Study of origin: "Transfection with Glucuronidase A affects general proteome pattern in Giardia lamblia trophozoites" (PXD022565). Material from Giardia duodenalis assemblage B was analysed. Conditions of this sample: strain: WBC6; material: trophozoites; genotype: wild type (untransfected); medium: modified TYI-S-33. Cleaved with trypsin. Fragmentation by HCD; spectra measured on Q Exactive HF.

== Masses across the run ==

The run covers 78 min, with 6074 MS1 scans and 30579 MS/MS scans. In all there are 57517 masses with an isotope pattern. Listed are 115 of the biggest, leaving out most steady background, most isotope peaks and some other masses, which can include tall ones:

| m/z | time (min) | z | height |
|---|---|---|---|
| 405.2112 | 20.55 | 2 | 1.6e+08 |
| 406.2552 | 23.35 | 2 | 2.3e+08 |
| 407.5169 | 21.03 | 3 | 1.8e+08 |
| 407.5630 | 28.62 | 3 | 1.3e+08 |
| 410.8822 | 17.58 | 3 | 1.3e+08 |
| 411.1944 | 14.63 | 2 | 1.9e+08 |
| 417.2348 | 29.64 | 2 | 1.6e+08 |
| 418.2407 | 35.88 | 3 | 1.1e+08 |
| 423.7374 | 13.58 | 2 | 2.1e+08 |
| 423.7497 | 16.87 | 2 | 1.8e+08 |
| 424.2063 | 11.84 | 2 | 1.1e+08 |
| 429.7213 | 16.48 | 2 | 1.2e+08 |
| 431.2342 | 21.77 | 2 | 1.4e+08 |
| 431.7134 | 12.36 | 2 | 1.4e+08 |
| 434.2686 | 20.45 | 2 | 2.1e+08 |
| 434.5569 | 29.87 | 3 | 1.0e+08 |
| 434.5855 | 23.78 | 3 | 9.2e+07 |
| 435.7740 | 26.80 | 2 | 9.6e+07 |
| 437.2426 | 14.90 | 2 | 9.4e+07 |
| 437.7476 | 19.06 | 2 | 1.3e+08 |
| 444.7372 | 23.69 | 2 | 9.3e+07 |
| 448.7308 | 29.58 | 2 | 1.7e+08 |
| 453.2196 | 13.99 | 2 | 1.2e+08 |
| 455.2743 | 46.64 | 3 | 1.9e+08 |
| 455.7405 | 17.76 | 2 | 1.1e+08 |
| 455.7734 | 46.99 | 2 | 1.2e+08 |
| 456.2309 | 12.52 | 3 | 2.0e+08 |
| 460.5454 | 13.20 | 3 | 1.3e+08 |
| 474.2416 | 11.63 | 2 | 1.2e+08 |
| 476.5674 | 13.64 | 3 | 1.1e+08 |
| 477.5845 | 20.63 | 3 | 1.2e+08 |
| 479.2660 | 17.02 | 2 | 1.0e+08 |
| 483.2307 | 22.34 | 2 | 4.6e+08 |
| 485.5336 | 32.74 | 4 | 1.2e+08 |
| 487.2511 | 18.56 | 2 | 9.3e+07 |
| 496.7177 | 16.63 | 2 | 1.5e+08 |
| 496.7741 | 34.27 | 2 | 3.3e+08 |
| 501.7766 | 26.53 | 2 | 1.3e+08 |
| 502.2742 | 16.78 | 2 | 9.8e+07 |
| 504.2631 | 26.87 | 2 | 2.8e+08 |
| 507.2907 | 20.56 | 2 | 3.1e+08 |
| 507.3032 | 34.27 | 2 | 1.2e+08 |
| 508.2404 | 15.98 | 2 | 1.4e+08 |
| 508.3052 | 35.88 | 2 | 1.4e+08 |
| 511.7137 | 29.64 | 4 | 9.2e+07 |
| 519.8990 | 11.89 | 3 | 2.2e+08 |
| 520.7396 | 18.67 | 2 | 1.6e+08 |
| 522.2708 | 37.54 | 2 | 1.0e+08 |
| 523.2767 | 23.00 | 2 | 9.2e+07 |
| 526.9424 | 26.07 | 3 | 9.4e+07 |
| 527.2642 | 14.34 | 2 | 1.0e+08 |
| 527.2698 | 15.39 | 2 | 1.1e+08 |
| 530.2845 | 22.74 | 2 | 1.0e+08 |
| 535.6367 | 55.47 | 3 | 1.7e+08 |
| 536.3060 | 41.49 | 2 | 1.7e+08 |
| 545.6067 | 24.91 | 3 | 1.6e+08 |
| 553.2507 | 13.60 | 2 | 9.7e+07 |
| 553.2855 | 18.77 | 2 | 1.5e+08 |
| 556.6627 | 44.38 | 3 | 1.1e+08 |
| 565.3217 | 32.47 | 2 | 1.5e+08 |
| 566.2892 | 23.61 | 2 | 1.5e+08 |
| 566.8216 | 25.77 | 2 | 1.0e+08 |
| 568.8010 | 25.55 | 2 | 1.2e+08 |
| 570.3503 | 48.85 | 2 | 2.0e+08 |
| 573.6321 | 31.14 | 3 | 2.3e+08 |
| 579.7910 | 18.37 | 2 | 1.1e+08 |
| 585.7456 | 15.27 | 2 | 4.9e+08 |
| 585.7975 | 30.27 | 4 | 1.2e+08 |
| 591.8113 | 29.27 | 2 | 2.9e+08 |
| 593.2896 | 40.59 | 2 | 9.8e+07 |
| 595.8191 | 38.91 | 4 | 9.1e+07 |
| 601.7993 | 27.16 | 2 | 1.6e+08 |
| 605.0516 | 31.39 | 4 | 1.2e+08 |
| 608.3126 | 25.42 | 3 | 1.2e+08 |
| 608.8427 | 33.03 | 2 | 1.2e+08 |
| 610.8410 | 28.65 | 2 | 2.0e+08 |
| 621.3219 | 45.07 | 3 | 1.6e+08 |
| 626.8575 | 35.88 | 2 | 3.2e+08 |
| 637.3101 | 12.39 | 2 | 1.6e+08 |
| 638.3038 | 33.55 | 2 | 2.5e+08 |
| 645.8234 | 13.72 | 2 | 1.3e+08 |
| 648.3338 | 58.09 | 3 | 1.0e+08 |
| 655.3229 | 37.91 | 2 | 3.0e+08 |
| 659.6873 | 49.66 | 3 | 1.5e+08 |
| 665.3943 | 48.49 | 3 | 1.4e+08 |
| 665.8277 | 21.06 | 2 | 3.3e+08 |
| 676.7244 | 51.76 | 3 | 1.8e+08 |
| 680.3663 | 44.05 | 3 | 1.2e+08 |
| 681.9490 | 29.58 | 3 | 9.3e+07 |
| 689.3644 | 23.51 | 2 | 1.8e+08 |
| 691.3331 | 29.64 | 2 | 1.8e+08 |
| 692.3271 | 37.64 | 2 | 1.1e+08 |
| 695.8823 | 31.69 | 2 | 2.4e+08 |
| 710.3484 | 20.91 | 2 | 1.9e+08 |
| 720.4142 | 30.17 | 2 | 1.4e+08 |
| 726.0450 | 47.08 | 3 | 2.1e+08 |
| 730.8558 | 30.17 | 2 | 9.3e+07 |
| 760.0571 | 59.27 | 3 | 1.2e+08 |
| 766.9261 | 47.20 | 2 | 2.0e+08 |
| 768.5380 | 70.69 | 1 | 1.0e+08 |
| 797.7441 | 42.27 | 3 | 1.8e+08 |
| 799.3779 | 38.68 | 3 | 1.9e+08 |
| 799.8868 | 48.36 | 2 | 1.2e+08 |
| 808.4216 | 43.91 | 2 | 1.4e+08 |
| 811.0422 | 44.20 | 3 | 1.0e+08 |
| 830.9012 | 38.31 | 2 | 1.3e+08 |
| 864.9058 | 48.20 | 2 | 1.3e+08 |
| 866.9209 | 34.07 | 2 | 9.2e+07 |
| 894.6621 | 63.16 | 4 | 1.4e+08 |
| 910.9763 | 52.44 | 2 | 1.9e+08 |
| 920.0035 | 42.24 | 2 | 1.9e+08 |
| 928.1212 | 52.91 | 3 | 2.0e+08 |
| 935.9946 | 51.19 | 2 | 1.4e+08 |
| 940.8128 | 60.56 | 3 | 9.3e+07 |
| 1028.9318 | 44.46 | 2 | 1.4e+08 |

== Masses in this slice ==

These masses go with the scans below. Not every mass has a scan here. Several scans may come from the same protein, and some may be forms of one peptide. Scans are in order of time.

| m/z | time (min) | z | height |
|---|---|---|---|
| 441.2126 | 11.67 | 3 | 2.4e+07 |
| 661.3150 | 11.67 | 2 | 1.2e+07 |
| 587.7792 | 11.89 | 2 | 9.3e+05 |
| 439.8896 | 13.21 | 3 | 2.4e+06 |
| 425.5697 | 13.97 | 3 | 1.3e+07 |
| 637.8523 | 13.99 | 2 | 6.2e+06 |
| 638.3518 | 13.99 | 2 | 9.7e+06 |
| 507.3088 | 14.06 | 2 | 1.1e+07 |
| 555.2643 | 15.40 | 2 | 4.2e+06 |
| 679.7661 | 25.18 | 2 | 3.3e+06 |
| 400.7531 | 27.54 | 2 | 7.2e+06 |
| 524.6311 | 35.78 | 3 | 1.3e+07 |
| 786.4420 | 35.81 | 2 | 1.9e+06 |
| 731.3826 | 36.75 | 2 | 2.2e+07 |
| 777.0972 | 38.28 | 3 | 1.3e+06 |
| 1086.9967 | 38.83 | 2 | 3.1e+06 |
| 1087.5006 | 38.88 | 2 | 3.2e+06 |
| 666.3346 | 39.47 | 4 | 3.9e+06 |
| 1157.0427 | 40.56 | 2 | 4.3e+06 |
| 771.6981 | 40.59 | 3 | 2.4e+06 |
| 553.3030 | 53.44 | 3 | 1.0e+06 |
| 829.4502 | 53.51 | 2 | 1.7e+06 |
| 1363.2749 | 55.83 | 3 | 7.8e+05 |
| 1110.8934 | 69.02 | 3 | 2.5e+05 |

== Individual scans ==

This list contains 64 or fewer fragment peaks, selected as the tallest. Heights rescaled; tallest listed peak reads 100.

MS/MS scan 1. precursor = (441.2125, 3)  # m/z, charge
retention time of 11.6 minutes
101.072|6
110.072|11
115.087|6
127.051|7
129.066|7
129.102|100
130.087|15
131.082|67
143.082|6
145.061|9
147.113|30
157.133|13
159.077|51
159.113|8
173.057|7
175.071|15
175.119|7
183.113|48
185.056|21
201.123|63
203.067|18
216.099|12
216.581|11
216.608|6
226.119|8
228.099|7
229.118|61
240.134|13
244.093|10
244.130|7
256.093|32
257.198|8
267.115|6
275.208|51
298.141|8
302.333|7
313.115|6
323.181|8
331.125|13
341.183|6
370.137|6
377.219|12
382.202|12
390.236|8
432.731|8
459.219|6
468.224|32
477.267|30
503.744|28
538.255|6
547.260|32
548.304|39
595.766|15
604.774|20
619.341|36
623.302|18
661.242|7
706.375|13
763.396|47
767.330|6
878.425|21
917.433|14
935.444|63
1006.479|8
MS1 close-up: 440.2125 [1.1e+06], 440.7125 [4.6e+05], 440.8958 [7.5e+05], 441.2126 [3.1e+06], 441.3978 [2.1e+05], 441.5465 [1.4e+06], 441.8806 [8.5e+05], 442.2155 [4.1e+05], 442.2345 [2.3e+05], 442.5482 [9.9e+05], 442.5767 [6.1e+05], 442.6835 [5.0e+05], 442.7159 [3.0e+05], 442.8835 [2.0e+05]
Explained peaks: 147.113 y(1) +K; 275.208 y(2) +K; 390.236 y(3) +D; 477.267 y(4) +S; 548.304 y(5) +A; 619.341 y(6) +A; 706.375 y(7) +S; 763.396 y(8) +G; 382.202 y(8)(2+); 878.425 y(9) +D; 935.444 y(10) +G; 468.224 y(10)(2+); 1006.479 y(11) +A; 503.744 y(11)(2+); 547.260 y(12)(2+) +S; 604.774 y(13)(2+) +D; 229.118 b(2) +LD; 129.102 y(1)-18; 130.087 y(1)-17; 257.198 y(2)-18; 917.433 y(10)-18; 459.219 y(10)-18(2+); 538.255 y(12)-18(2+); 595.766 y(13)-18(2+); 298.141 b(3)-18; 201.123 a(2); 101.072 int AG-28; 115.087 int AA-28; 127.051 int GS-18; 129.066 int AG; 131.082 int SA-28; 143.082 int AA; 145.061 int GS; 159.077 int SA; 173.057 int GD; 175.071 int DS-28; 185.056 int DS-18; 203.067 int DS; 216.099 int SAG; 244.093 int AGD; 244.130 int DK; 331.125 int DSAG
Ranking:
- LDSAGDGSAASDKK (almost certain, 99%)

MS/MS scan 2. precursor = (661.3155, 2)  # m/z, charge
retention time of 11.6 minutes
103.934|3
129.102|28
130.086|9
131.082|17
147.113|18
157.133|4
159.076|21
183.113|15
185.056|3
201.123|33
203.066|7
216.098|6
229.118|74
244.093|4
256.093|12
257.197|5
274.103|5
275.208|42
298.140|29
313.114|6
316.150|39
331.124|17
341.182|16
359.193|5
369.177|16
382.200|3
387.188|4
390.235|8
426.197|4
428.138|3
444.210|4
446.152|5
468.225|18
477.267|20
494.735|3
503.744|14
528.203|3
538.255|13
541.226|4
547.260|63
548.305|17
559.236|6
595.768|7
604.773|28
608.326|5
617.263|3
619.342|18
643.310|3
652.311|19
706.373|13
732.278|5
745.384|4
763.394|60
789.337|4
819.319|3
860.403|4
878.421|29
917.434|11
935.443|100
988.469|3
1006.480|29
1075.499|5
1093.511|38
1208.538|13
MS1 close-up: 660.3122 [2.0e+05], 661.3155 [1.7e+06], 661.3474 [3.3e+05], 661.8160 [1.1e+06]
The same neutral mass as scan 1, in a different charge state and at about the same time. The peaks in common include scan 1's y(8)(2+), y(9), y(10), y(10)(2+), y(11), y(11)(2+), y(12)(2+) and y(13)(2+).
Explained peaks: 147.113 y(1) +K; 275.208 y(2) +K; 390.235 y(3) +D; 477.267 y(4) +S; 548.305 y(5) +A; 619.342 y(6) +A; 706.373 y(7) +S; 763.394 y(8) +G; 382.200 y(8)(2+); 878.421 y(9) +D; 935.443 y(10) +G; 468.225 y(10)(2+); 1006.480 y(11) +A; 503.744 y(11)(2+); 1093.511 y(12) +S; 547.260 y(12)(2+); 1208.538 y(13) +D; 604.773 y(13)(2+); 229.118 b(2) +LD; 316.150 b(3) +S; 387.188 b(4) +A; 444.210 b(5) +G; 559.236 b(6) +D; 129.102 y(1)-18; 130.086 y(1)-17; 257.197 y(2)-18; 745.384 y(8)-18; 860.403 y(9)-18; 917.434 y(10)-18; 988.469 y(11)-18; 494.735 y(11)-18(2+); 1075.499 y(12)-18; 538.255 y(12)-18(2+); 595.768 y(13)-18(2+); 298.140 b(3)-18; 369.177 b(4)-18; 426.197 b(5)-18; 541.226 b(6)-18; 201.123 a(2); 359.193 a(4); 652.311 p-18(2+); 131.082 int SA-28; 159.076 int SA; 185.056 int DS-18; 203.066 int DS; 216.098 int SAG; 244.093 int AGD; 256.093 int DSA-18; 274.103 int DSA; 331.124 int DSAG
Ranking:
- LDSAGDGSAASDKK (almost certain, 99%)

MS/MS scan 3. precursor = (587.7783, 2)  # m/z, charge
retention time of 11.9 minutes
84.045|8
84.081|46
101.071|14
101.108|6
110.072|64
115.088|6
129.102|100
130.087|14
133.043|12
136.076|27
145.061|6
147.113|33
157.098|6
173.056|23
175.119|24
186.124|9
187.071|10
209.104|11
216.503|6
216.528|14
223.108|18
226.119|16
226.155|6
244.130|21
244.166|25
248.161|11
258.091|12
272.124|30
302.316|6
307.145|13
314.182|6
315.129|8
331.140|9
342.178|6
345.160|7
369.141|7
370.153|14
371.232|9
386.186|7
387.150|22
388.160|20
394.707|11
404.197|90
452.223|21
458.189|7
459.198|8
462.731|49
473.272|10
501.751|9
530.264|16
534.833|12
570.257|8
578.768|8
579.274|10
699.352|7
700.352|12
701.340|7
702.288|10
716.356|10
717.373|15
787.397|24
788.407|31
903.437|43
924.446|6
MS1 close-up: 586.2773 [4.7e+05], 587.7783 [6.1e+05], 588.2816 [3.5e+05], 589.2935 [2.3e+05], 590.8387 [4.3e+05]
Explained peaks: 147.113 y(1) +K; 307.145 y(2) +C(+57.02); 404.197 y(3) +P; 717.373 y(6) +QGK; 788.407 y(7) +A; 394.707 y(7)(2+); 903.437 y(8) +D; 452.223 y(8)(2+); 501.751 y(9)(2+) +V; 530.264 y(10)(2+) +G; 173.056 b(2) +DG; 272.124 b(3) +V; 387.150 b(4) +D; 458.189 b(5) +A; 386.186 b(8)(2+) +QGK; 129.102 y(1)-18; 130.087 y(1)-17; 700.352 y(6)-17; 369.141 b(4)-18; 145.061 a(2); 244.130 a(3); 578.768 p-18(2+); 579.274 p-17(2+); 314.182 int QGK; 315.129 int DAQ; 84.045 Q-17 immonium; 84.081 K-17 immonium; 101.071 Q immonium; 101.108 K immonium; 133.043 C(cam) immonium
Ranking:
- DGVDAQGKPC(+57.02)K (almost certain, 99%)

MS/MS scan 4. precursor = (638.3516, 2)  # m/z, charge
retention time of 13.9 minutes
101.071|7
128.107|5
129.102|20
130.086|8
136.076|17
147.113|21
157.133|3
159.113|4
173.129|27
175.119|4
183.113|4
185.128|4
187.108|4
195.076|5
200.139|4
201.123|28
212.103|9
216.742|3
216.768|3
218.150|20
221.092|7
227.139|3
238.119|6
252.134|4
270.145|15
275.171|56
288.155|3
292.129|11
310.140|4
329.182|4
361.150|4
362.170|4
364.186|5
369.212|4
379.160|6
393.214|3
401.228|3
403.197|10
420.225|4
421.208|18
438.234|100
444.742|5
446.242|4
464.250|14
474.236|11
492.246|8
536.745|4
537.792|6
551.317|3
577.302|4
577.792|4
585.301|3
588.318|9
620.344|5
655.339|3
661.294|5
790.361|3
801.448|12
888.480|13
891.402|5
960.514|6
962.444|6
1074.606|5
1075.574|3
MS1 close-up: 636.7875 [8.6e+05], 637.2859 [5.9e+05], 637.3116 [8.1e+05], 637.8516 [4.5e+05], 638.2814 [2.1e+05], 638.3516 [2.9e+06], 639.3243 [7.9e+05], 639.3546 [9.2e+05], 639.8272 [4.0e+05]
Explained peaks: 147.113 y(1) +K; 801.448 y(7); 401.228 y(7)(2+); 888.480 y(8) +S; 444.742 y(8)(2+); 537.792 y(10)(2+) +SV; 588.318 y(11)(2+) +T; 201.123 b(2) +VT; 288.155 b(3) +S; 129.102 y(1)-18; 130.086 y(1)-17; 183.113 b(2)-18; 270.145 b(3)-18; 369.212 b(4)-18; 173.129 a(2); 655.339 int PDKTNV
Ranking:
- VTSVSPDKTNVK selected as M+1 (almost certain, 99%)

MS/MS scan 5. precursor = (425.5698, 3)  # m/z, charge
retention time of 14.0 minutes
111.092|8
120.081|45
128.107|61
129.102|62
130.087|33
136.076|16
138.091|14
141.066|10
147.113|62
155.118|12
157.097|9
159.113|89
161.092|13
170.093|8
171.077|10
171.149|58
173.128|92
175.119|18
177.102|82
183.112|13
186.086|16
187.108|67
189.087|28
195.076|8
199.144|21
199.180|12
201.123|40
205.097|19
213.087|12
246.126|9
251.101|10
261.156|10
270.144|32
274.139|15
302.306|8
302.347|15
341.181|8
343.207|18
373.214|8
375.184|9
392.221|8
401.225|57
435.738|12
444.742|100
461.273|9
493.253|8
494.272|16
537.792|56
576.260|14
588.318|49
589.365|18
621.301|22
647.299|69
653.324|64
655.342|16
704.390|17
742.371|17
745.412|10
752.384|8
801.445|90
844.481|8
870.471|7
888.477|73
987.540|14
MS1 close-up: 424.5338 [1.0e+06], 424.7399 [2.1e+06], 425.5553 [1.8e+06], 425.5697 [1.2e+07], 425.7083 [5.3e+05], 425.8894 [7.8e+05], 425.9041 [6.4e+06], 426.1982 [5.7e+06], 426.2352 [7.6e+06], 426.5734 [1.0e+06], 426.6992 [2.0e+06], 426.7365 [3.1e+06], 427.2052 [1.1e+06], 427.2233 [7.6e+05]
Explained peaks: 147.113 y(1) +K; 461.273 y(4) +TNV; 589.365 y(5) +K; 704.390 y(6) +D; 801.445 y(7) +P; 401.225 y(7)(2+); 888.477 y(8) +S; 444.742 y(8)(2+); 987.540 y(9) +V; 494.272 y(9)(2+); 537.792 y(10)(2+) +S; 588.318 y(11)(2+) +T; 201.123 b(2) +VT; 129.102 y(1)-18; 130.087 y(1)-17; 392.221 y(7)-18(2+); 870.471 y(8)-18; 435.738 y(8)-18(2+); 183.112 b(2)-18; 270.144 b(3)-18; 173.128 a(2); 159.113 int SV-28; 161.092 int TS-28; 171.077 int TS-18; 187.108 int SV; 189.087 int TS; 213.087 int PD; 274.139 int SVS; 341.181 int PDK; 375.184 int TSVS; 655.342 int PDKTNV
Ranking:
- VTSVSPDKTNVK (almost certain, 99%)

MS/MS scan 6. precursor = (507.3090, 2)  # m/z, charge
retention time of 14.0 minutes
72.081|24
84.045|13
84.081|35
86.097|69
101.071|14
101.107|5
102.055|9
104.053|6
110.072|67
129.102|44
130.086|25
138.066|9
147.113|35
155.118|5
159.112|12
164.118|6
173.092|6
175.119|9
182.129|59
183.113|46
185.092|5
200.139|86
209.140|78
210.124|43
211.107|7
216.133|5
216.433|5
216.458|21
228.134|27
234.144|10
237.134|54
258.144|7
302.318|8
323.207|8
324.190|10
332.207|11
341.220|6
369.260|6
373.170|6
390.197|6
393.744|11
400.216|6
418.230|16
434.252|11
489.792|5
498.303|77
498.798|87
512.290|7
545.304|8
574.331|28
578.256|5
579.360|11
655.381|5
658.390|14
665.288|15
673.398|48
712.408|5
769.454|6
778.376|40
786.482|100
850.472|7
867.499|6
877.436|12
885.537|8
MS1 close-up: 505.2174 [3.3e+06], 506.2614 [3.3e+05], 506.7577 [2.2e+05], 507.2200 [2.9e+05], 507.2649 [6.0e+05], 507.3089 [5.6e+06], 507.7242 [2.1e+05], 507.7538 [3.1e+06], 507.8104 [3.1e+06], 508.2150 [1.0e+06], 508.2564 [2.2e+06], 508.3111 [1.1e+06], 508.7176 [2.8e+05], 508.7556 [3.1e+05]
Explained peaks: 147.113 y(1) +K; 234.144 y(2) +S; 418.230 y(4) +PS; 574.331 y(5) +R; 673.398 y(6) +V; 786.482 y(7) +I; 393.744 y(7)(2+); 885.537 y(8) +V; 228.134 b(2) +QV; 341.220 b(3) +I; 867.499 b(8); 434.252 b(8)(2+); 129.102 y(1)-18; 130.086 y(1)-17; 216.133 y(2)-18; 400.216 y(4)-18; 655.381 y(6)-18; 769.454 y(7)-17; 210.124 b(2)-18; 211.107 b(2)-17; 323.207 b(3)-18; 324.190 b(3)-17; 579.360 b(5)-17; 850.472 b(8)-17; 101.071 a(1); 200.139 a(2); 498.303 p-18(2+); 498.798 p-17(2+); 185.092 int PS; 369.260 int IVR; 72.081 V immonium; 84.045 Q-17 immonium; 84.081 K-17 immonium; 86.097 L/I immonium; 101.107 K immonium
Ranking:
- QVIVRPSSK (almost certain, 99%)
Probable second peptide in the scan: HVISGMNEK, 2+, precursor 507.75. Ions: 237.134 b(2); 390.197 y(3); 578.256 y(5); 665.288 y(6); 778.376 y(7)

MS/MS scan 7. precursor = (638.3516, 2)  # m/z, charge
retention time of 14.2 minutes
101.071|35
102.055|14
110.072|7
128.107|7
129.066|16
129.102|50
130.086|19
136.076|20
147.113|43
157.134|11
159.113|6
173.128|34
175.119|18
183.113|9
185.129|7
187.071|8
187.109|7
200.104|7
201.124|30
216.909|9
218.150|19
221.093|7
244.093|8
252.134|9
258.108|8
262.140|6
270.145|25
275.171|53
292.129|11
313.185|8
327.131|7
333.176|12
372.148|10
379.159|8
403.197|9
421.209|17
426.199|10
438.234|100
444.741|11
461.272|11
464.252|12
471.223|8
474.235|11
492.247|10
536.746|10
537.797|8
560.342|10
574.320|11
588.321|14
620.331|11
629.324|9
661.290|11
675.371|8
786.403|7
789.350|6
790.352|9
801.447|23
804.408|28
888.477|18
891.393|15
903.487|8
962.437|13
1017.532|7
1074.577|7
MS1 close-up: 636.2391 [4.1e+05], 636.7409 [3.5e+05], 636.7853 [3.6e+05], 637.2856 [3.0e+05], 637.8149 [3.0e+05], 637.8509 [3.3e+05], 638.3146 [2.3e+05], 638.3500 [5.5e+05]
Explained peaks: 147.113 y(1) +K; 461.272 y(4) +TNV; 801.447 y(7) +PDK; 888.477 y(8) +S; 444.741 y(8)(2+); 1074.577 y(10) +SV; 537.797 y(10)(2+); 588.321 y(11)(2+) +T; 201.124 b(2) +VT; 129.102 y(1)-18; 130.086 y(1)-17; 183.113 b(2)-18; 270.145 b(3)-18; 173.128 a(2)
Ranking:
- VTSVSPDKTNVK selected as M+1 (almost certain, 99%)

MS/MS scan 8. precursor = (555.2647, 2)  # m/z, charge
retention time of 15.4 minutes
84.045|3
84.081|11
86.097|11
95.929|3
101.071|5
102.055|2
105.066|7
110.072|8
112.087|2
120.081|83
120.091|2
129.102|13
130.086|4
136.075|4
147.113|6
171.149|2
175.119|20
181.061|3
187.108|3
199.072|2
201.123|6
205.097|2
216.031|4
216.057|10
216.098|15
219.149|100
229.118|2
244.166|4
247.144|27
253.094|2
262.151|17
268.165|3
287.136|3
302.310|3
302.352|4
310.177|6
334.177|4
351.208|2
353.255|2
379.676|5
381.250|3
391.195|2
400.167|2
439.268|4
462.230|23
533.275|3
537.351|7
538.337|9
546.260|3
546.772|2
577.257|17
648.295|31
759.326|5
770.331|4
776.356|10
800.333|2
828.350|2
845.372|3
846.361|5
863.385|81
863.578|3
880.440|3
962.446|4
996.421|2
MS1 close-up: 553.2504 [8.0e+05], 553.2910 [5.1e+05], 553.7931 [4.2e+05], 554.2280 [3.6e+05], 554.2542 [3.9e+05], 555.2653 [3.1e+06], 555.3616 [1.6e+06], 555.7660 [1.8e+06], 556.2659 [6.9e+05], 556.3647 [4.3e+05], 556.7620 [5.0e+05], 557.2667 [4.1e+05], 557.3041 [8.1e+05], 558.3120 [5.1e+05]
Explained peaks: 175.119 y(1) +R; 262.151 y(2) +S; 391.195 y(3) +E; 577.257 y(5) +DA; 776.356 y(7) +QA; 863.385 y(8) +S; 962.446 y(9) +V; 247.144 b(2) +FV; 334.177 b(3) +S; 462.230 b(4) +Q; 533.275 b(5) +A; 648.295 b(6) +D; 759.326 y(7)-17; 379.676 y(7)-18(2+); 845.372 y(8)-18; 846.361 y(8)-17; 219.149 a(2); 546.260 p-18(2+); 187.108 int VS; 216.098 int SQ; 287.136 int SQA; 84.045 E-18 immonium; 101.071 Q immonium; 102.055 E immonium; 112.087 R-17 immonium; 120.081 F immonium
Ranking:
- FVSQADAESR (almost certain, 99%)

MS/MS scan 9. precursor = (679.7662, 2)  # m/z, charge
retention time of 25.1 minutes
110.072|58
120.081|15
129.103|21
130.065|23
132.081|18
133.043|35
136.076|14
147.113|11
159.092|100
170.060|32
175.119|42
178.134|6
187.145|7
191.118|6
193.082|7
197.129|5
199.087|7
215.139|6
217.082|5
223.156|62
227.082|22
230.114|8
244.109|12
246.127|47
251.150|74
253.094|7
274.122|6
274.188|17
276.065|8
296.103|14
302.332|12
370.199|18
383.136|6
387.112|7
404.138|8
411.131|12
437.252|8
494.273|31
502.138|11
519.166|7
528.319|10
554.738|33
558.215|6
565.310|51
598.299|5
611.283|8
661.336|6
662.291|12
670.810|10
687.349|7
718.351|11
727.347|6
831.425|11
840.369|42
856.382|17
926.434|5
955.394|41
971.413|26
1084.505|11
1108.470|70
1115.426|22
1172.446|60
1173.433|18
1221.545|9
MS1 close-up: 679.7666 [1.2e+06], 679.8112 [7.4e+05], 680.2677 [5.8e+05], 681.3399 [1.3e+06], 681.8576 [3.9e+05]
Explained peaks: 175.119 y(1) +R; 274.188 y(2) +V; 437.252 y(3) +Y; 494.273 y(4) +G; 565.310 y(5) +A; 840.369 y(7) +C(+57.02)D; 955.394 y(8) +D; 1115.426 y(9) +C(+57.02); 558.215 y(9)(2+); 1172.446 y(10) +G; 244.109 b(2) +WG; 404.138 b(3) +C(+57.02); 519.166 b(4) +D; 133.043 C(cam) immonium; 136.076 Y immonium; 159.092 W immonium
Ranking:
- WGC(+57.02)DC(+57.02)DAGYVR (almost certain, 99%)
Probable second peptide in the scan: HLHDEEEFFR, 2+, precursor 679.81. Ions: 251.150 b(2); 598.299 y(4); 856.382 y(6); 971.413 y(7); 1108.470 y(8)

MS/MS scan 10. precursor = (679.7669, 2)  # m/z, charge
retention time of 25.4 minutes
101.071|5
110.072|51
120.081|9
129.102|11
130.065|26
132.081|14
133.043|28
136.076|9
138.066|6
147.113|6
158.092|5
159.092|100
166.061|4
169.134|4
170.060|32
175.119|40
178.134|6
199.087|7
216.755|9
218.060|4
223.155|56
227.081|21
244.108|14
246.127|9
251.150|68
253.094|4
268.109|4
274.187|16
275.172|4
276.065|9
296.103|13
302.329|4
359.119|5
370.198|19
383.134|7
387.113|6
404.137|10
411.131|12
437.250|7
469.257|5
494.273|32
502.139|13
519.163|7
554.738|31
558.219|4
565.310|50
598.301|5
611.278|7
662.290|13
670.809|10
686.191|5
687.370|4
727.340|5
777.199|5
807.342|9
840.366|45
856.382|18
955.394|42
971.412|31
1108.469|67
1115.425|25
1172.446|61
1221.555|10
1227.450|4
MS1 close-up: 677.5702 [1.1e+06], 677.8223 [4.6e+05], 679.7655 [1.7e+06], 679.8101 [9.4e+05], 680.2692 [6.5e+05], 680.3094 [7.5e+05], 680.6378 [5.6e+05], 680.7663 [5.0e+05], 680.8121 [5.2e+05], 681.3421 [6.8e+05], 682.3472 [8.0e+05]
Same precursor as scan 9 and at about the same time. Recurring here: that scan's y(3), y(4), y(5), y(7), y(8), y(9), y(9)(2+) and y(10).
Explained peaks: 175.119 y(1) +R; 274.187 y(2) +V; 437.250 y(3) +Y; 494.273 y(4) +G; 565.310 y(5) +A; 840.366 y(7) +C(+57.02)D; 955.394 y(8) +D; 1115.425 y(9) +C(+57.02); 558.219 y(9)(2+); 1172.446 y(10) +G; 244.108 b(2) +WG; 404.137 b(3) +C(+57.02); 519.163 b(4) +D; 158.092 y(1)-17; 133.043 C(cam) immonium; 136.076 Y immonium; 159.092 W immonium
Ranking:
- WGC(+57.02)DC(+57.02)DAGYVR (almost certain, 99%)
Probable second peptide in the scan: HLHDEEEFFR, 2+, precursor 679.81. Ions: 251.150 b(2); 469.257 y(3); 598.301 y(4); 727.340 y(5); 856.382 y(6); 971.412 y(7); 1108.469 y(8); 1221.555 y(9)

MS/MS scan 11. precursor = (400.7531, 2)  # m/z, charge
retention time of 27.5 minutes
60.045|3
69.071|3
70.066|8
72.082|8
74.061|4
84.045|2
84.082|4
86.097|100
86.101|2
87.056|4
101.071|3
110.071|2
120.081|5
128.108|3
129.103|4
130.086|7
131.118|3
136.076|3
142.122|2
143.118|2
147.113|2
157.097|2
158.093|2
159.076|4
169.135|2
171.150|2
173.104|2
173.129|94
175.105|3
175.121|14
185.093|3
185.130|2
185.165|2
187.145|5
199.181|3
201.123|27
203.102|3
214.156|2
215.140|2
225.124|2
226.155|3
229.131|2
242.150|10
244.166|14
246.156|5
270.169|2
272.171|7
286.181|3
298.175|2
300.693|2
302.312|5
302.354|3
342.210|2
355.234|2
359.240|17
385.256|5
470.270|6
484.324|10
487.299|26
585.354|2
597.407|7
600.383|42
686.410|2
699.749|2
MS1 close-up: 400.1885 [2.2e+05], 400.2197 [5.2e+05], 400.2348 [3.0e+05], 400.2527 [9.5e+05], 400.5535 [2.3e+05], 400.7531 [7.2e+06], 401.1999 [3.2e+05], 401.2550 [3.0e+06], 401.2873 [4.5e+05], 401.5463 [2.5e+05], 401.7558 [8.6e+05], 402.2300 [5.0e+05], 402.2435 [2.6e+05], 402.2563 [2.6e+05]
Explained peaks: 175.121 y(1) +R; 246.156 y(2) +A; 359.240 y(3) +I; 487.299 y(4) +Q; 600.383 y(5) +I; 300.693 y(5)(2+); 201.123 b(2) +SI; 158.093 y(1)-17; 229.131 y(2)-17; 342.210 y(3)-17; 470.270 y(4)-17; 60.045 a(1); 173.129 a(2); 185.130 int IA; 214.156 int IQ-28; 242.150 int IQ; 355.234 int IIQ; 84.045 Q-17 immonium; 86.097 L/I immonium; 101.071 Q immonium
Ranking:
- SIIQIAR (almost certain, 99%)

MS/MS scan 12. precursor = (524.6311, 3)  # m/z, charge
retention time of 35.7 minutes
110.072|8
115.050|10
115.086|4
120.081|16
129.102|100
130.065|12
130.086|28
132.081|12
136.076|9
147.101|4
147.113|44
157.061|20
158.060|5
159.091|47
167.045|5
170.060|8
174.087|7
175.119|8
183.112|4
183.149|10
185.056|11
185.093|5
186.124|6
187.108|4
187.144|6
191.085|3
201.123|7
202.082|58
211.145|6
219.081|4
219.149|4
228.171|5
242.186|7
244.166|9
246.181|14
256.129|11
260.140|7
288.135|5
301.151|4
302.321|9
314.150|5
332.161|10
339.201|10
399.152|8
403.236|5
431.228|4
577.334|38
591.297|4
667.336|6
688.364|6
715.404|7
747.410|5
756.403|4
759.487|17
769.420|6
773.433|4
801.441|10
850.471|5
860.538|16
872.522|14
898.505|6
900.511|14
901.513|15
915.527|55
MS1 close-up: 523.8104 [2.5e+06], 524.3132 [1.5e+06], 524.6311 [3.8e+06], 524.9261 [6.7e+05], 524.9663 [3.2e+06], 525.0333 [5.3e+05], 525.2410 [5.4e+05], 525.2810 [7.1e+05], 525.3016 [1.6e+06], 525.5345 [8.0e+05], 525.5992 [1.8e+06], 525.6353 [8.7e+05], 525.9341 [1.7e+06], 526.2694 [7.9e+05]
Explained peaks: 147.113 y(1) +K; 246.181 y(2) +V; 577.334 y(5) +PSF; 915.527 y(8) +PLQ; 202.082 b(2) +SN; 301.151 b(3) +V; 129.102 y(1)-18; 130.086 y(1)-17; 228.171 y(2)-18; 688.364 y(6)-17; 898.505 y(8)-17; 185.056 b(2)-17; 399.152 b(4)-17; 850.471 b(8)-17; 174.087 a(2); 314.150 int PSF-18; 332.161 int PSF; 339.201 int PLQ; 431.228 int PSFV; 120.081 F immonium
Ranking:
- SNVDLKPLQPSFVK (highly likely, 90%)

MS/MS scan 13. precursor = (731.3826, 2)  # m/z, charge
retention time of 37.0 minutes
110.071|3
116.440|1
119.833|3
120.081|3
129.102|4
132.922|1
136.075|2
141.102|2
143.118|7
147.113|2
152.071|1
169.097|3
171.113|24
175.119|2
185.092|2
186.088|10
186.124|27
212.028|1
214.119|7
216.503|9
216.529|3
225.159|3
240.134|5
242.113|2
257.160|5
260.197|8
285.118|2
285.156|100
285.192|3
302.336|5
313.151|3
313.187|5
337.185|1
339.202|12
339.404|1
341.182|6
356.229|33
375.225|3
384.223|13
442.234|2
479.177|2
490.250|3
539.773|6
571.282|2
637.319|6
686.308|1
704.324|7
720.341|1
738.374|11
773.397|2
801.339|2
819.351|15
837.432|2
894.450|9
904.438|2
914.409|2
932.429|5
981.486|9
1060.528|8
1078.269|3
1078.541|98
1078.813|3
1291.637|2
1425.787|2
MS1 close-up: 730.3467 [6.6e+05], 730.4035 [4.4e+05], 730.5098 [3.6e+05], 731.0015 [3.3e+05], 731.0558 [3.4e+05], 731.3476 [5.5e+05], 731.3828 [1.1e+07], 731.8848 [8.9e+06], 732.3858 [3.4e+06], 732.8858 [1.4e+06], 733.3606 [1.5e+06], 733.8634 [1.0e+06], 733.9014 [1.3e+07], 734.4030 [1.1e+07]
Explained peaks: 147.113 y(1) +K; 260.197 y(2) +I; 375.225 y(3) +D; 490.250 y(4) +D; 637.319 y(5) +F; 837.432 y(7) +VT; 894.450 y(8) +G; 981.486 y(9) +S; 1078.541 y(10) +P; 539.773 y(10)(2+); 171.113 b(2) +VA; 285.156 b(3) +N; 384.223 b(4) +V; 129.102 y(1)-18; 1060.528 y(10)-18; 143.118 a(2); 257.160 a(3); 356.229 a(4); 185.092 int PS; 186.088 int AN; 186.124 int NV-28; 214.119 int NV; 242.113 int PSG; 341.182 int VPSG; 479.177 int TFDD; 120.081 F immonium
Ranking:
- VANVPSGVTFDDIK (almost certain, 99%)

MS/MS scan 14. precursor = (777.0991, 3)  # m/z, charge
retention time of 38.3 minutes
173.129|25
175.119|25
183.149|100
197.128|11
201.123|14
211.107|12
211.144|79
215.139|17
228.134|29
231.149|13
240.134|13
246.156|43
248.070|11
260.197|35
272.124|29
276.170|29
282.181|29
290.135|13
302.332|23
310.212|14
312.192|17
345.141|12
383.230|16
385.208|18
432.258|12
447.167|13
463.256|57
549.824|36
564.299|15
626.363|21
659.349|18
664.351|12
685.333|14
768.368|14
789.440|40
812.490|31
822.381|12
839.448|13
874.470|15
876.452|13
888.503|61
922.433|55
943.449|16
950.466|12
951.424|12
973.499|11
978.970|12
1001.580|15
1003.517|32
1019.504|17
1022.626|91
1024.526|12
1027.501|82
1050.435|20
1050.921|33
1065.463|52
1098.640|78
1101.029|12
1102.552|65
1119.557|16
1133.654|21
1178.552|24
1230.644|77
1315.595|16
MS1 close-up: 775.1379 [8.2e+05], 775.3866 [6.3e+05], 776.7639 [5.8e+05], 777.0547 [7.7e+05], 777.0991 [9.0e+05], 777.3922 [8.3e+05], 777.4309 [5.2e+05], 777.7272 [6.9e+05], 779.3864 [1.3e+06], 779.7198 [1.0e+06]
Explained peaks: 260.197 y(2) +LK; 789.440 y(7); 888.503 y(8) +V; 1001.580 y(9) +I; 1098.640 y(10) +P; 549.824 y(10)(2+); 228.134 b(2) +VQ; 626.363 b(5) +ELR; 973.499 b(8) +PSY; 1102.552 b(9) +E; 1230.644 b(10) +K; 664.351 b(11)(2+) +P; 211.107 b(2)-17; 310.212 int PIV
Ranking:
- VQELRPSYEKPIVTEVAELK selected as M+1 (highly likely, 90%)

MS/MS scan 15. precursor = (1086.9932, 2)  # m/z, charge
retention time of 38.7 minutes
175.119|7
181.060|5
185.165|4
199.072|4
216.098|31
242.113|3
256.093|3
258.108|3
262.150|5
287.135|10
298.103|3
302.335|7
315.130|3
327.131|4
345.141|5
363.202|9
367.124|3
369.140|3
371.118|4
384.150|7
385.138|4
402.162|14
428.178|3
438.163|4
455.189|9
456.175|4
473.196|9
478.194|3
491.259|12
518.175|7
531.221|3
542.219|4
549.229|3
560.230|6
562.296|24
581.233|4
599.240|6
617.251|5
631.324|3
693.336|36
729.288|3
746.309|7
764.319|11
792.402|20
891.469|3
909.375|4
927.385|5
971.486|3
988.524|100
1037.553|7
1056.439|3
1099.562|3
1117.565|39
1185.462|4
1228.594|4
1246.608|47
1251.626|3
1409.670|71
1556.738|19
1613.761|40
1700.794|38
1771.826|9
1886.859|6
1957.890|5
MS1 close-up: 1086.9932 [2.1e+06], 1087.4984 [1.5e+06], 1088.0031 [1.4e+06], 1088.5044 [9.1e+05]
Explained peaks: 175.119 y(1) +R; 262.150 y(2) +S; 363.202 y(3) +T; 491.259 y(4) +Q; 562.296 y(5) +A; 693.336 y(6) +M; 792.402 y(7) +V; 891.469 y(8) +V; 988.524 y(9) +P; 1117.565 y(10) +E; 1246.608 y(11) +E; 1409.670 y(12) +Y; 1556.738 y(13) +F; 1613.761 y(14) +G; 1700.794 y(15) +S; 1771.826 y(16) +A; 1886.859 y(17) +D; 1957.890 y(18) +A; 216.098 b(2) +SQ; 287.135 b(3) +A; 402.162 b(4) +D; 473.196 b(5) +A; 560.230 b(6) +S; 617.251 b(7) +G; 764.319 b(8) +F; 927.385 b(9) +Y; 1185.462 b(11) +EE; 1099.562 y(10)-18; 1228.594 y(11)-18; 199.072 b(2)-17; 384.150 b(4)-18; 385.138 b(4)-17; 455.189 b(5)-18; 456.175 b(5)-17; 542.219 b(6)-18; 599.240 b(7)-18; 746.309 b(8)-18; 909.375 b(9)-18; 258.108 int ADA; 315.130 int QAD; 345.141 int ADAS
Ranking:
- SQADASGFYEEPVVMAQTSR (almost certain, 99%)

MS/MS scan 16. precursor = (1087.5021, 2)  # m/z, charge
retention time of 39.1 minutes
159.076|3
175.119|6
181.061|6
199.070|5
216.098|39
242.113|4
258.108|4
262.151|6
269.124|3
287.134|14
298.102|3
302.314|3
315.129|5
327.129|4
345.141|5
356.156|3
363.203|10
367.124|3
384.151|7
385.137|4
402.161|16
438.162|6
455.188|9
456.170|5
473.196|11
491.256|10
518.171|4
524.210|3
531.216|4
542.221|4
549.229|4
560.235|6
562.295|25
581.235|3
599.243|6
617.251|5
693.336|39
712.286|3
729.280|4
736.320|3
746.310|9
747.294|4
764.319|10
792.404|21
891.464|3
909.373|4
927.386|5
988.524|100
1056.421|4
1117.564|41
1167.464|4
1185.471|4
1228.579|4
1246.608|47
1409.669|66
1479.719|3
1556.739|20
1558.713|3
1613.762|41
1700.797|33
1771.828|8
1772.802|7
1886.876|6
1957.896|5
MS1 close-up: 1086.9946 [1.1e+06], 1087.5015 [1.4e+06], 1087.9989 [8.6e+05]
Explained peaks: 175.119 y(1) +R; 262.151 y(2) +S; 363.203 y(3) +T; 491.256 y(4) +Q; 562.295 y(5) +A; 693.336 y(6) +M; 792.404 y(7) +V; 891.464 y(8) +V; 988.524 y(9) +P; 1117.564 y(10) +E; 1246.608 y(11) +E; 1409.669 y(12) +Y; 1556.739 y(13) +F; 1613.762 y(14) +G; 1700.797 y(15) +S; 1771.828 y(16) +A; 1886.876 y(17) +D; 1957.896 y(18) +A; 216.098 b(2) +SQ; 287.134 b(3) +A; 402.161 b(4) +D; 473.196 b(5) +A; 560.235 b(6) +S; 617.251 b(7) +G; 764.319 b(8) +F; 927.386 b(9) +Y; 1056.421 b(10) +E; 1185.471 b(11) +E; 199.070 b(2)-17; 269.124 b(3)-18; 384.151 b(4)-18; 385.137 b(4)-17; 455.188 b(5)-18; 456.170 b(5)-17; 542.221 b(6)-18; 599.243 b(7)-18; 746.310 b(8)-18; 747.294 b(8)-17; 909.373 b(9)-18; 1167.464 b(11)-18; 736.320 a(8); 159.076 int AS; 258.108 int ADA; 315.129 int QAD; 345.141 int ADAS
Ranking:
- SQADASGFYEEPVVMAQTSR selected as M+1 (almost certain, 99%)

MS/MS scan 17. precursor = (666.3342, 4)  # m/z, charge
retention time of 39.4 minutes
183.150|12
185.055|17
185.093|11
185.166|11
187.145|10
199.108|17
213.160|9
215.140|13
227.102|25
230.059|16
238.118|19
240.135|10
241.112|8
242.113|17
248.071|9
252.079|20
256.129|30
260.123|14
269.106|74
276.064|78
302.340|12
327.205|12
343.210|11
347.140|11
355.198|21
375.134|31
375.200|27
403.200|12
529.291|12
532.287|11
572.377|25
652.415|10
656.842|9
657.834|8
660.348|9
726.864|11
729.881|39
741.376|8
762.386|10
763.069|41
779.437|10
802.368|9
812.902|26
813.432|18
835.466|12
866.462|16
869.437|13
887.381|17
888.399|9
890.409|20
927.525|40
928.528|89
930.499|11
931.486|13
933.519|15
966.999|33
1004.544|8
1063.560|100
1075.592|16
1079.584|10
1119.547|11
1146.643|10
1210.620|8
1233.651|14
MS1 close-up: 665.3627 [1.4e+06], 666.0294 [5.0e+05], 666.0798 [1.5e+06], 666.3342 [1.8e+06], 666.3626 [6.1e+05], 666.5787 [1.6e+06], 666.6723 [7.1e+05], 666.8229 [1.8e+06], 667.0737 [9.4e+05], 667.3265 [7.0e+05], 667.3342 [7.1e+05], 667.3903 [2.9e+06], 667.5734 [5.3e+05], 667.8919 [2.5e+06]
Explained peaks: 890.409 y(8); 1119.547 y(10) +TK; 966.999 y(17)(2+); 763.069 y(20)(3+) +PEK; 276.064 b(2) +C(+57.02)D; 375.134 b(3) +V; 248.071 a(2); 347.140 a(3)
Ranking:
- C(+57.02)DVPEKPQNLTFLTKDEIEDAAK selected as M+1 (about even, 55%)

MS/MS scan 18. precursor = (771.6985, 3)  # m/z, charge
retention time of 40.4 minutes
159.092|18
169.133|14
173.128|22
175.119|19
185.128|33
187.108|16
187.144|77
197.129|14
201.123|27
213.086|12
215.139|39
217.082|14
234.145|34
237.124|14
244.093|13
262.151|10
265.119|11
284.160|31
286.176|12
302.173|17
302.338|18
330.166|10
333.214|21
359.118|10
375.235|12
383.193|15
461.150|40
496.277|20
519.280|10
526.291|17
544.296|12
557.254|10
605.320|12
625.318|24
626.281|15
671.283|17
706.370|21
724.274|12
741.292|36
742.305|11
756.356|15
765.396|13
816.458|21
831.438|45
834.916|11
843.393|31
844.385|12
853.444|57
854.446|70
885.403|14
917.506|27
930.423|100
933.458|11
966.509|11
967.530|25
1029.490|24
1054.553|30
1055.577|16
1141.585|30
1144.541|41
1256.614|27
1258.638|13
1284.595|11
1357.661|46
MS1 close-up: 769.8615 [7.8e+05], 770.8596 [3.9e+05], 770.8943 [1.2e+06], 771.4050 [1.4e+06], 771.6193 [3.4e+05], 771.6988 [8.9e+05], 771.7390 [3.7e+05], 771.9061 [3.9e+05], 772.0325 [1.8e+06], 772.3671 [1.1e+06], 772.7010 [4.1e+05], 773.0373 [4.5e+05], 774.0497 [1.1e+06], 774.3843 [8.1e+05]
Explained peaks: 234.145 y(2) +SK; 333.214 y(3) +V; 496.277 y(4) +Y; 625.318 y(5) +E; 756.356 y(6) +M; 843.393 y(7) +S; 930.423 y(8) +S; 1029.490 y(9) +V; 885.403 y(16)(2+); 215.139 b(2) +TL; 302.173 b(3) +S; 544.296 b(5) +IE; 1284.595 b(12); 197.129 b(2)-18; 284.160 b(3)-18; 526.291 b(5)-18; 187.144 a(2); 330.166 int SIE; 359.118 int NED; 383.193 int EPVG; 626.281 int PVGENE
Ranking:
- TLSIEPVGENEDVSSMEYVSK (almost certain, 99%)

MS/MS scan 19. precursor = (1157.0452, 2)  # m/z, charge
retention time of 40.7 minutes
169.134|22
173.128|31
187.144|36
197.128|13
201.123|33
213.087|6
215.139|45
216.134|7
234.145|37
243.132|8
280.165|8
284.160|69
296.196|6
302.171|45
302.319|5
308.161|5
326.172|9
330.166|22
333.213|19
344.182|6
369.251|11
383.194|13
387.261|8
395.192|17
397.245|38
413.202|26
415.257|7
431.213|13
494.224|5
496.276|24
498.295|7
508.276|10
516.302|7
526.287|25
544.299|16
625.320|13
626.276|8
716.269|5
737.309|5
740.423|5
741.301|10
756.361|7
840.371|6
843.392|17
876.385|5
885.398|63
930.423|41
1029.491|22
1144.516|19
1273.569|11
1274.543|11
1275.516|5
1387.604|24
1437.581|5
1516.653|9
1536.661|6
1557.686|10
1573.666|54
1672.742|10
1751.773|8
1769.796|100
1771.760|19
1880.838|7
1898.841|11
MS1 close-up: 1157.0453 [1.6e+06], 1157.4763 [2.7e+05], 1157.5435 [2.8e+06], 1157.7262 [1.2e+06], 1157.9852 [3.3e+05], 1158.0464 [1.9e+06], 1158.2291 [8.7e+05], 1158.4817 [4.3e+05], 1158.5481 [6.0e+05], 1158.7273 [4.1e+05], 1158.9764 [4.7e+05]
The same neutral mass as scan 18, in a different charge state and at about the same time. Recurring here: that scan's y(3), y(4), y(5), y(6), y(7), y(8), y(9) and y(16)(2+).
Explained peaks: 234.145 y(2) +SK; 333.213 y(3) +V; 496.276 y(4) +Y; 625.320 y(5) +E; 756.361 y(6) +M; 843.392 y(7) +S; 930.423 y(8) +S; 1029.491 y(9) +V; 1144.516 y(10) +D; 1273.569 y(11) +E; 1387.604 y(12) +N; 1516.653 y(13) +E; 1573.666 y(14) +G; 1672.742 y(15) +V; 1769.796 y(16) +P; 885.398 y(16)(2+); 1898.841 y(17) +E; 215.139 b(2) +TL; 302.171 b(3) +S; 415.257 b(4) +I; 544.299 b(5) +E; 740.423 b(7) +PV; 216.134 y(2)-18; 1751.773 y(16)-18; 876.385 y(16)-18(2+); 1880.838 y(17)-18; 197.128 b(2)-18; 284.160 b(3)-18; 397.245 b(4)-18; 526.287 b(5)-18; 187.144 a(2); 387.261 a(4); 516.302 a(5); 173.128 int LS-28; 201.123 int LS; 243.132 int IE; 308.161 int EPV-18; 326.172 int EPV; 330.166 int SIE; 383.194 int EPVG; 626.276 int PVGENE
Ranking:
- TLSIEPVGENEDVSSMEYVSK (almost certain, 99%)

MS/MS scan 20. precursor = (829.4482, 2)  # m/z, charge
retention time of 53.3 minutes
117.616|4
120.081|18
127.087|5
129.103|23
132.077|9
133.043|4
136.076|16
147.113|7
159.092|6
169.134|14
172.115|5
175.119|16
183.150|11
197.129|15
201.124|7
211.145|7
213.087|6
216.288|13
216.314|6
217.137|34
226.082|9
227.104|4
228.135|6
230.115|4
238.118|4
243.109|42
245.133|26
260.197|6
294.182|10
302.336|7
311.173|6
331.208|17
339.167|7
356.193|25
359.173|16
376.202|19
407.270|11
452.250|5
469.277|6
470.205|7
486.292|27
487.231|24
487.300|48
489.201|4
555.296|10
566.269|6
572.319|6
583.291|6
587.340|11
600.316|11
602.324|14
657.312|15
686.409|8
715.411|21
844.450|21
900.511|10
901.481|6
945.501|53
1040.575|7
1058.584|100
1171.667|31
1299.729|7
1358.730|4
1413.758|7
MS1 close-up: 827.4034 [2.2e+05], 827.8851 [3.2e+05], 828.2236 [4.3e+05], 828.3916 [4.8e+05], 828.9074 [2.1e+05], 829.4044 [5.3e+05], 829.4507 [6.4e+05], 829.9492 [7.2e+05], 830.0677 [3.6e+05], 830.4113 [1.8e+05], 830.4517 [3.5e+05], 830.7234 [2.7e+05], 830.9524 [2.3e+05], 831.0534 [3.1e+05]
Explained peaks: 175.119 y(1) +R; 331.208 y(3) +GV; 487.300 y(5) +GV; 602.324 y(6) +D; 715.411 y(7) +L; 844.450 y(8) +E; 945.501 y(9) +T; 1058.584 y(10) +L; 1171.667 y(11) +I; 1299.729 y(12) +Q; 1413.758 y(13) +N; 245.133 b(2) +ML; 359.173 b(3) +N; 487.231 b(4) +Q; 600.316 b(5) +I; 1040.575 y(10)-18; 470.205 b(4)-17; 583.291 b(5)-17; 217.137 a(2); 572.319 a(5); 228.135 int LN; 243.109 int NQ; 356.193 int LNQ; 469.277 int LNQI
Ranking:
- MLNQILTELDGVGVR (almost certain, 99%)

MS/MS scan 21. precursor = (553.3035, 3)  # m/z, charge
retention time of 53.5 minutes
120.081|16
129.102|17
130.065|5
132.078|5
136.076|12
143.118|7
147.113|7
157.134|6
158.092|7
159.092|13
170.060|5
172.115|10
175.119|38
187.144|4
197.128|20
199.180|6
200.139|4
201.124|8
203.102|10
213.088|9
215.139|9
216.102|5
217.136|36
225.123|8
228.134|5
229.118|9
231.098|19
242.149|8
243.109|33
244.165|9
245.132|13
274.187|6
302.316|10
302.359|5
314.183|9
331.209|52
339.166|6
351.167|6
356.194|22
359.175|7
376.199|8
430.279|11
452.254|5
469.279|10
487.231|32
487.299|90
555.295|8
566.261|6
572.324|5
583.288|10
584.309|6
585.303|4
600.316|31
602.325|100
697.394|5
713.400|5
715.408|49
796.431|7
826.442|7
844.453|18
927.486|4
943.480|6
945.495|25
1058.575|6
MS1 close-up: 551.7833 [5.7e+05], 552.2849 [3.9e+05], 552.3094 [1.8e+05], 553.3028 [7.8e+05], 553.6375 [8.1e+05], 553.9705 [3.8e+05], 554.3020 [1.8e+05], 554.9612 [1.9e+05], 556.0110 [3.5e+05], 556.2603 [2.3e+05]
Same neutral mass as scan 20, at another charge and at about the same time. Shared peaks include that scan's y(1), y(3), y(5), y(6), y(7), y(8), y(9) and y(10).
Explained peaks: 175.119 y(1) +R; 274.187 y(2) +V; 331.209 y(3) +G; 430.279 y(4) +V; 487.299 y(5) +G; 602.325 y(6) +D; 715.408 y(7) +L; 844.453 y(8) +E; 945.495 y(9) +T; 1058.575 y(10) +L; 245.132 b(2) +ML; 359.175 b(3) +N; 487.231 b(4) +Q; 600.316 b(5) +I; 713.400 b(6) +L; 943.480 b(8) +TE; 158.092 y(1)-17; 314.183 y(3)-17; 584.309 y(6)-18; 585.303 y(6)-17; 697.394 y(7)-18; 826.442 y(8)-18; 927.486 y(9)-18; 583.288 b(5)-17; 796.431 b(7)-18; 217.136 a(2); 572.324 a(5); 187.144 int LT-28; 197.128 int LT-18; 200.139 int LN-28; 201.124 int LD-28; 203.102 int TE-28; 213.088 int TE-18; 215.139 int LT; 228.134 int LN; 229.118 int LD; 231.098 int TE; 242.149 int QI; 243.109 int NQ; 356.194 int LNQ; 469.279 int LNQI
Ranking:
- MLNQILTELDGVGVR (almost certain, 99%)

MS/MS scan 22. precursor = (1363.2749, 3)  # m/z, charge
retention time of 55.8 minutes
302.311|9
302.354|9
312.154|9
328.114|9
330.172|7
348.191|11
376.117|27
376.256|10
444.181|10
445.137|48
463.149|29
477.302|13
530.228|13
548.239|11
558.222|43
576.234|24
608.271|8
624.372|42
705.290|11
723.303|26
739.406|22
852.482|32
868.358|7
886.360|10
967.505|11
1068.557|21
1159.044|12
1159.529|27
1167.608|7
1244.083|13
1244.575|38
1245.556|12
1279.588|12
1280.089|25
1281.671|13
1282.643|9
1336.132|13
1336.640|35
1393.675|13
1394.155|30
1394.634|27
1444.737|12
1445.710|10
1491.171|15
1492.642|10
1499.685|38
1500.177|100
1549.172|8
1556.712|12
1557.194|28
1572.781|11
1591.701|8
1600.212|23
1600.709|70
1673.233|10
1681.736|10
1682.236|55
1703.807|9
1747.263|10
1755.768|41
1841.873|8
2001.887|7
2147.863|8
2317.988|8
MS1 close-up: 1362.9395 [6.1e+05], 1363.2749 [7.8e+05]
Explained peaks: none made
Ranking: unidentified

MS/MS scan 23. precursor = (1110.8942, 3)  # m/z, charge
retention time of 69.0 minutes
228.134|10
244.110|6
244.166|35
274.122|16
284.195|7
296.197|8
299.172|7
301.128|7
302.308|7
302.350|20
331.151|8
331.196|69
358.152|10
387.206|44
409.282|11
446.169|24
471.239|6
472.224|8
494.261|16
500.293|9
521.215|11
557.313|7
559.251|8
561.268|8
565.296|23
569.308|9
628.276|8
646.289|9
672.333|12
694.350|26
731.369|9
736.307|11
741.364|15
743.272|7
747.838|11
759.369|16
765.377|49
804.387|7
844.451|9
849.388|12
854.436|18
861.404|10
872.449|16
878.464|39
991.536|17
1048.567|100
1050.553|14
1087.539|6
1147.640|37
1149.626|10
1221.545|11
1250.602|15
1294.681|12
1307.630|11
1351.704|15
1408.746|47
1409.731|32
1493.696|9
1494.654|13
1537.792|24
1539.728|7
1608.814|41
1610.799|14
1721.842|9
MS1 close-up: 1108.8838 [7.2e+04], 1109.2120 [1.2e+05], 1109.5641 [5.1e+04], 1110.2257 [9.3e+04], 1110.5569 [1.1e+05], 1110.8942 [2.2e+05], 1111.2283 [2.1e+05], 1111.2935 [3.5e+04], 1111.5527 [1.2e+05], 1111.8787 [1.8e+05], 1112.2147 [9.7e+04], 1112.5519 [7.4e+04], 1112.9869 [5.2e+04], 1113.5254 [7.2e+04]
Explained peaks: 244.166 y(2) +PK; 331.196 y(3) +S; 494.261 y(4) +Y; 565.296 y(5) +A; 694.350 y(6) +E; 765.377 y(7) +A; 878.464 y(8) +L; 991.536 y(9) +L; 1048.567 y(10) +G; 1147.640 y(11) +V; 1294.681 y(12) +F; 1351.704 y(13) +G; 1408.746 y(14) +G; 1537.792 y(15) +E; 1608.814 y(16) +A; 387.206 b(3) +IIC(+57.02); 500.293 b(4) +L; 557.313 b(5) +G; 672.333 b(6) +D; 759.369 b(7) +S; 872.449 b(8) +I; 1087.539 b(10) +SQ; 1250.602 b(11) +Y; 1307.630 b(12) +G; 1493.696 b(13) +W; 741.364 b(7)-18; 854.436 b(8)-18; 228.134 int NI; 244.110 int GW; 274.122 int IC(+57.02); 284.195 int GLL; 299.172 int NIA; 301.128 int WN; 358.152 int GWN; 446.169 int C(+57.02)LGD; 521.215 int YGWN
Ranking:
- IIC(+57.02)LGDSISQYGWNIAEGGFVGLLAEAYSPK selected as M+2 (almost certain, 98%)

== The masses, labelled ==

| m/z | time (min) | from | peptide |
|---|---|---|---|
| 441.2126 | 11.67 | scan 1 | LDSAGDGSAASDKK |
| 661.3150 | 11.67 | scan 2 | LDSAGDGSAASDKK |
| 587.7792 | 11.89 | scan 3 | DGVDAQGKPC(+57.02)K |
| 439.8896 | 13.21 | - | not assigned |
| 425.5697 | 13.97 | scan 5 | VTSVSPDKTNVK |
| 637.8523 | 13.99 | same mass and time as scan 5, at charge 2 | VTSVSPDKTNVK |
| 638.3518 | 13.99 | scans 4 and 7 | VTSVSPDKTNVK selected as M+1 |
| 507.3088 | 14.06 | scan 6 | QVIVRPSSK |
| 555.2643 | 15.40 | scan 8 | FVSQADAESR |
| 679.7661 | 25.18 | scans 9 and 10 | WGC(+57.02)DC(+57.02)DAGYVR |
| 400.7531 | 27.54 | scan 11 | SIIQIAR |
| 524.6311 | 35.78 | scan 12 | SNVDLKPLQPSFVK |
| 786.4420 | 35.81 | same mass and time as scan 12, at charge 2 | SNVDLKPLQPSFVK |
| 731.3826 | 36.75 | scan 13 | VANVPSGVTFDDIK |
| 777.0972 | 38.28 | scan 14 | VQELRPSYEKPIVTEVAELK selected as M+1 |
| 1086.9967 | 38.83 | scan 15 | SQADASGFYEEPVVMAQTSR |
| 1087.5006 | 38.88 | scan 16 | SQADASGFYEEPVVMAQTSR selected as M+1 |
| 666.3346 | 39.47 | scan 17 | C(+57.02)DVPEKPQNLTFLTKDEIEDAAK selected as M+1 (uncertain) |
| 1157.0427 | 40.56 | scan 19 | TLSIEPVGENEDVSSMEYVSK |
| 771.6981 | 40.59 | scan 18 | TLSIEPVGENEDVSSMEYVSK |
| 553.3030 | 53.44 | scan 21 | MLNQILTELDGVGVR |
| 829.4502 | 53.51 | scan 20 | MLNQILTELDGVGVR |
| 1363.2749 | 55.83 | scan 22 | not assigned |
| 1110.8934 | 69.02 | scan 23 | IIC(+57.02)LGDSISQYGWNIAEGGFVGLLAEAYSPK selected as M+2 |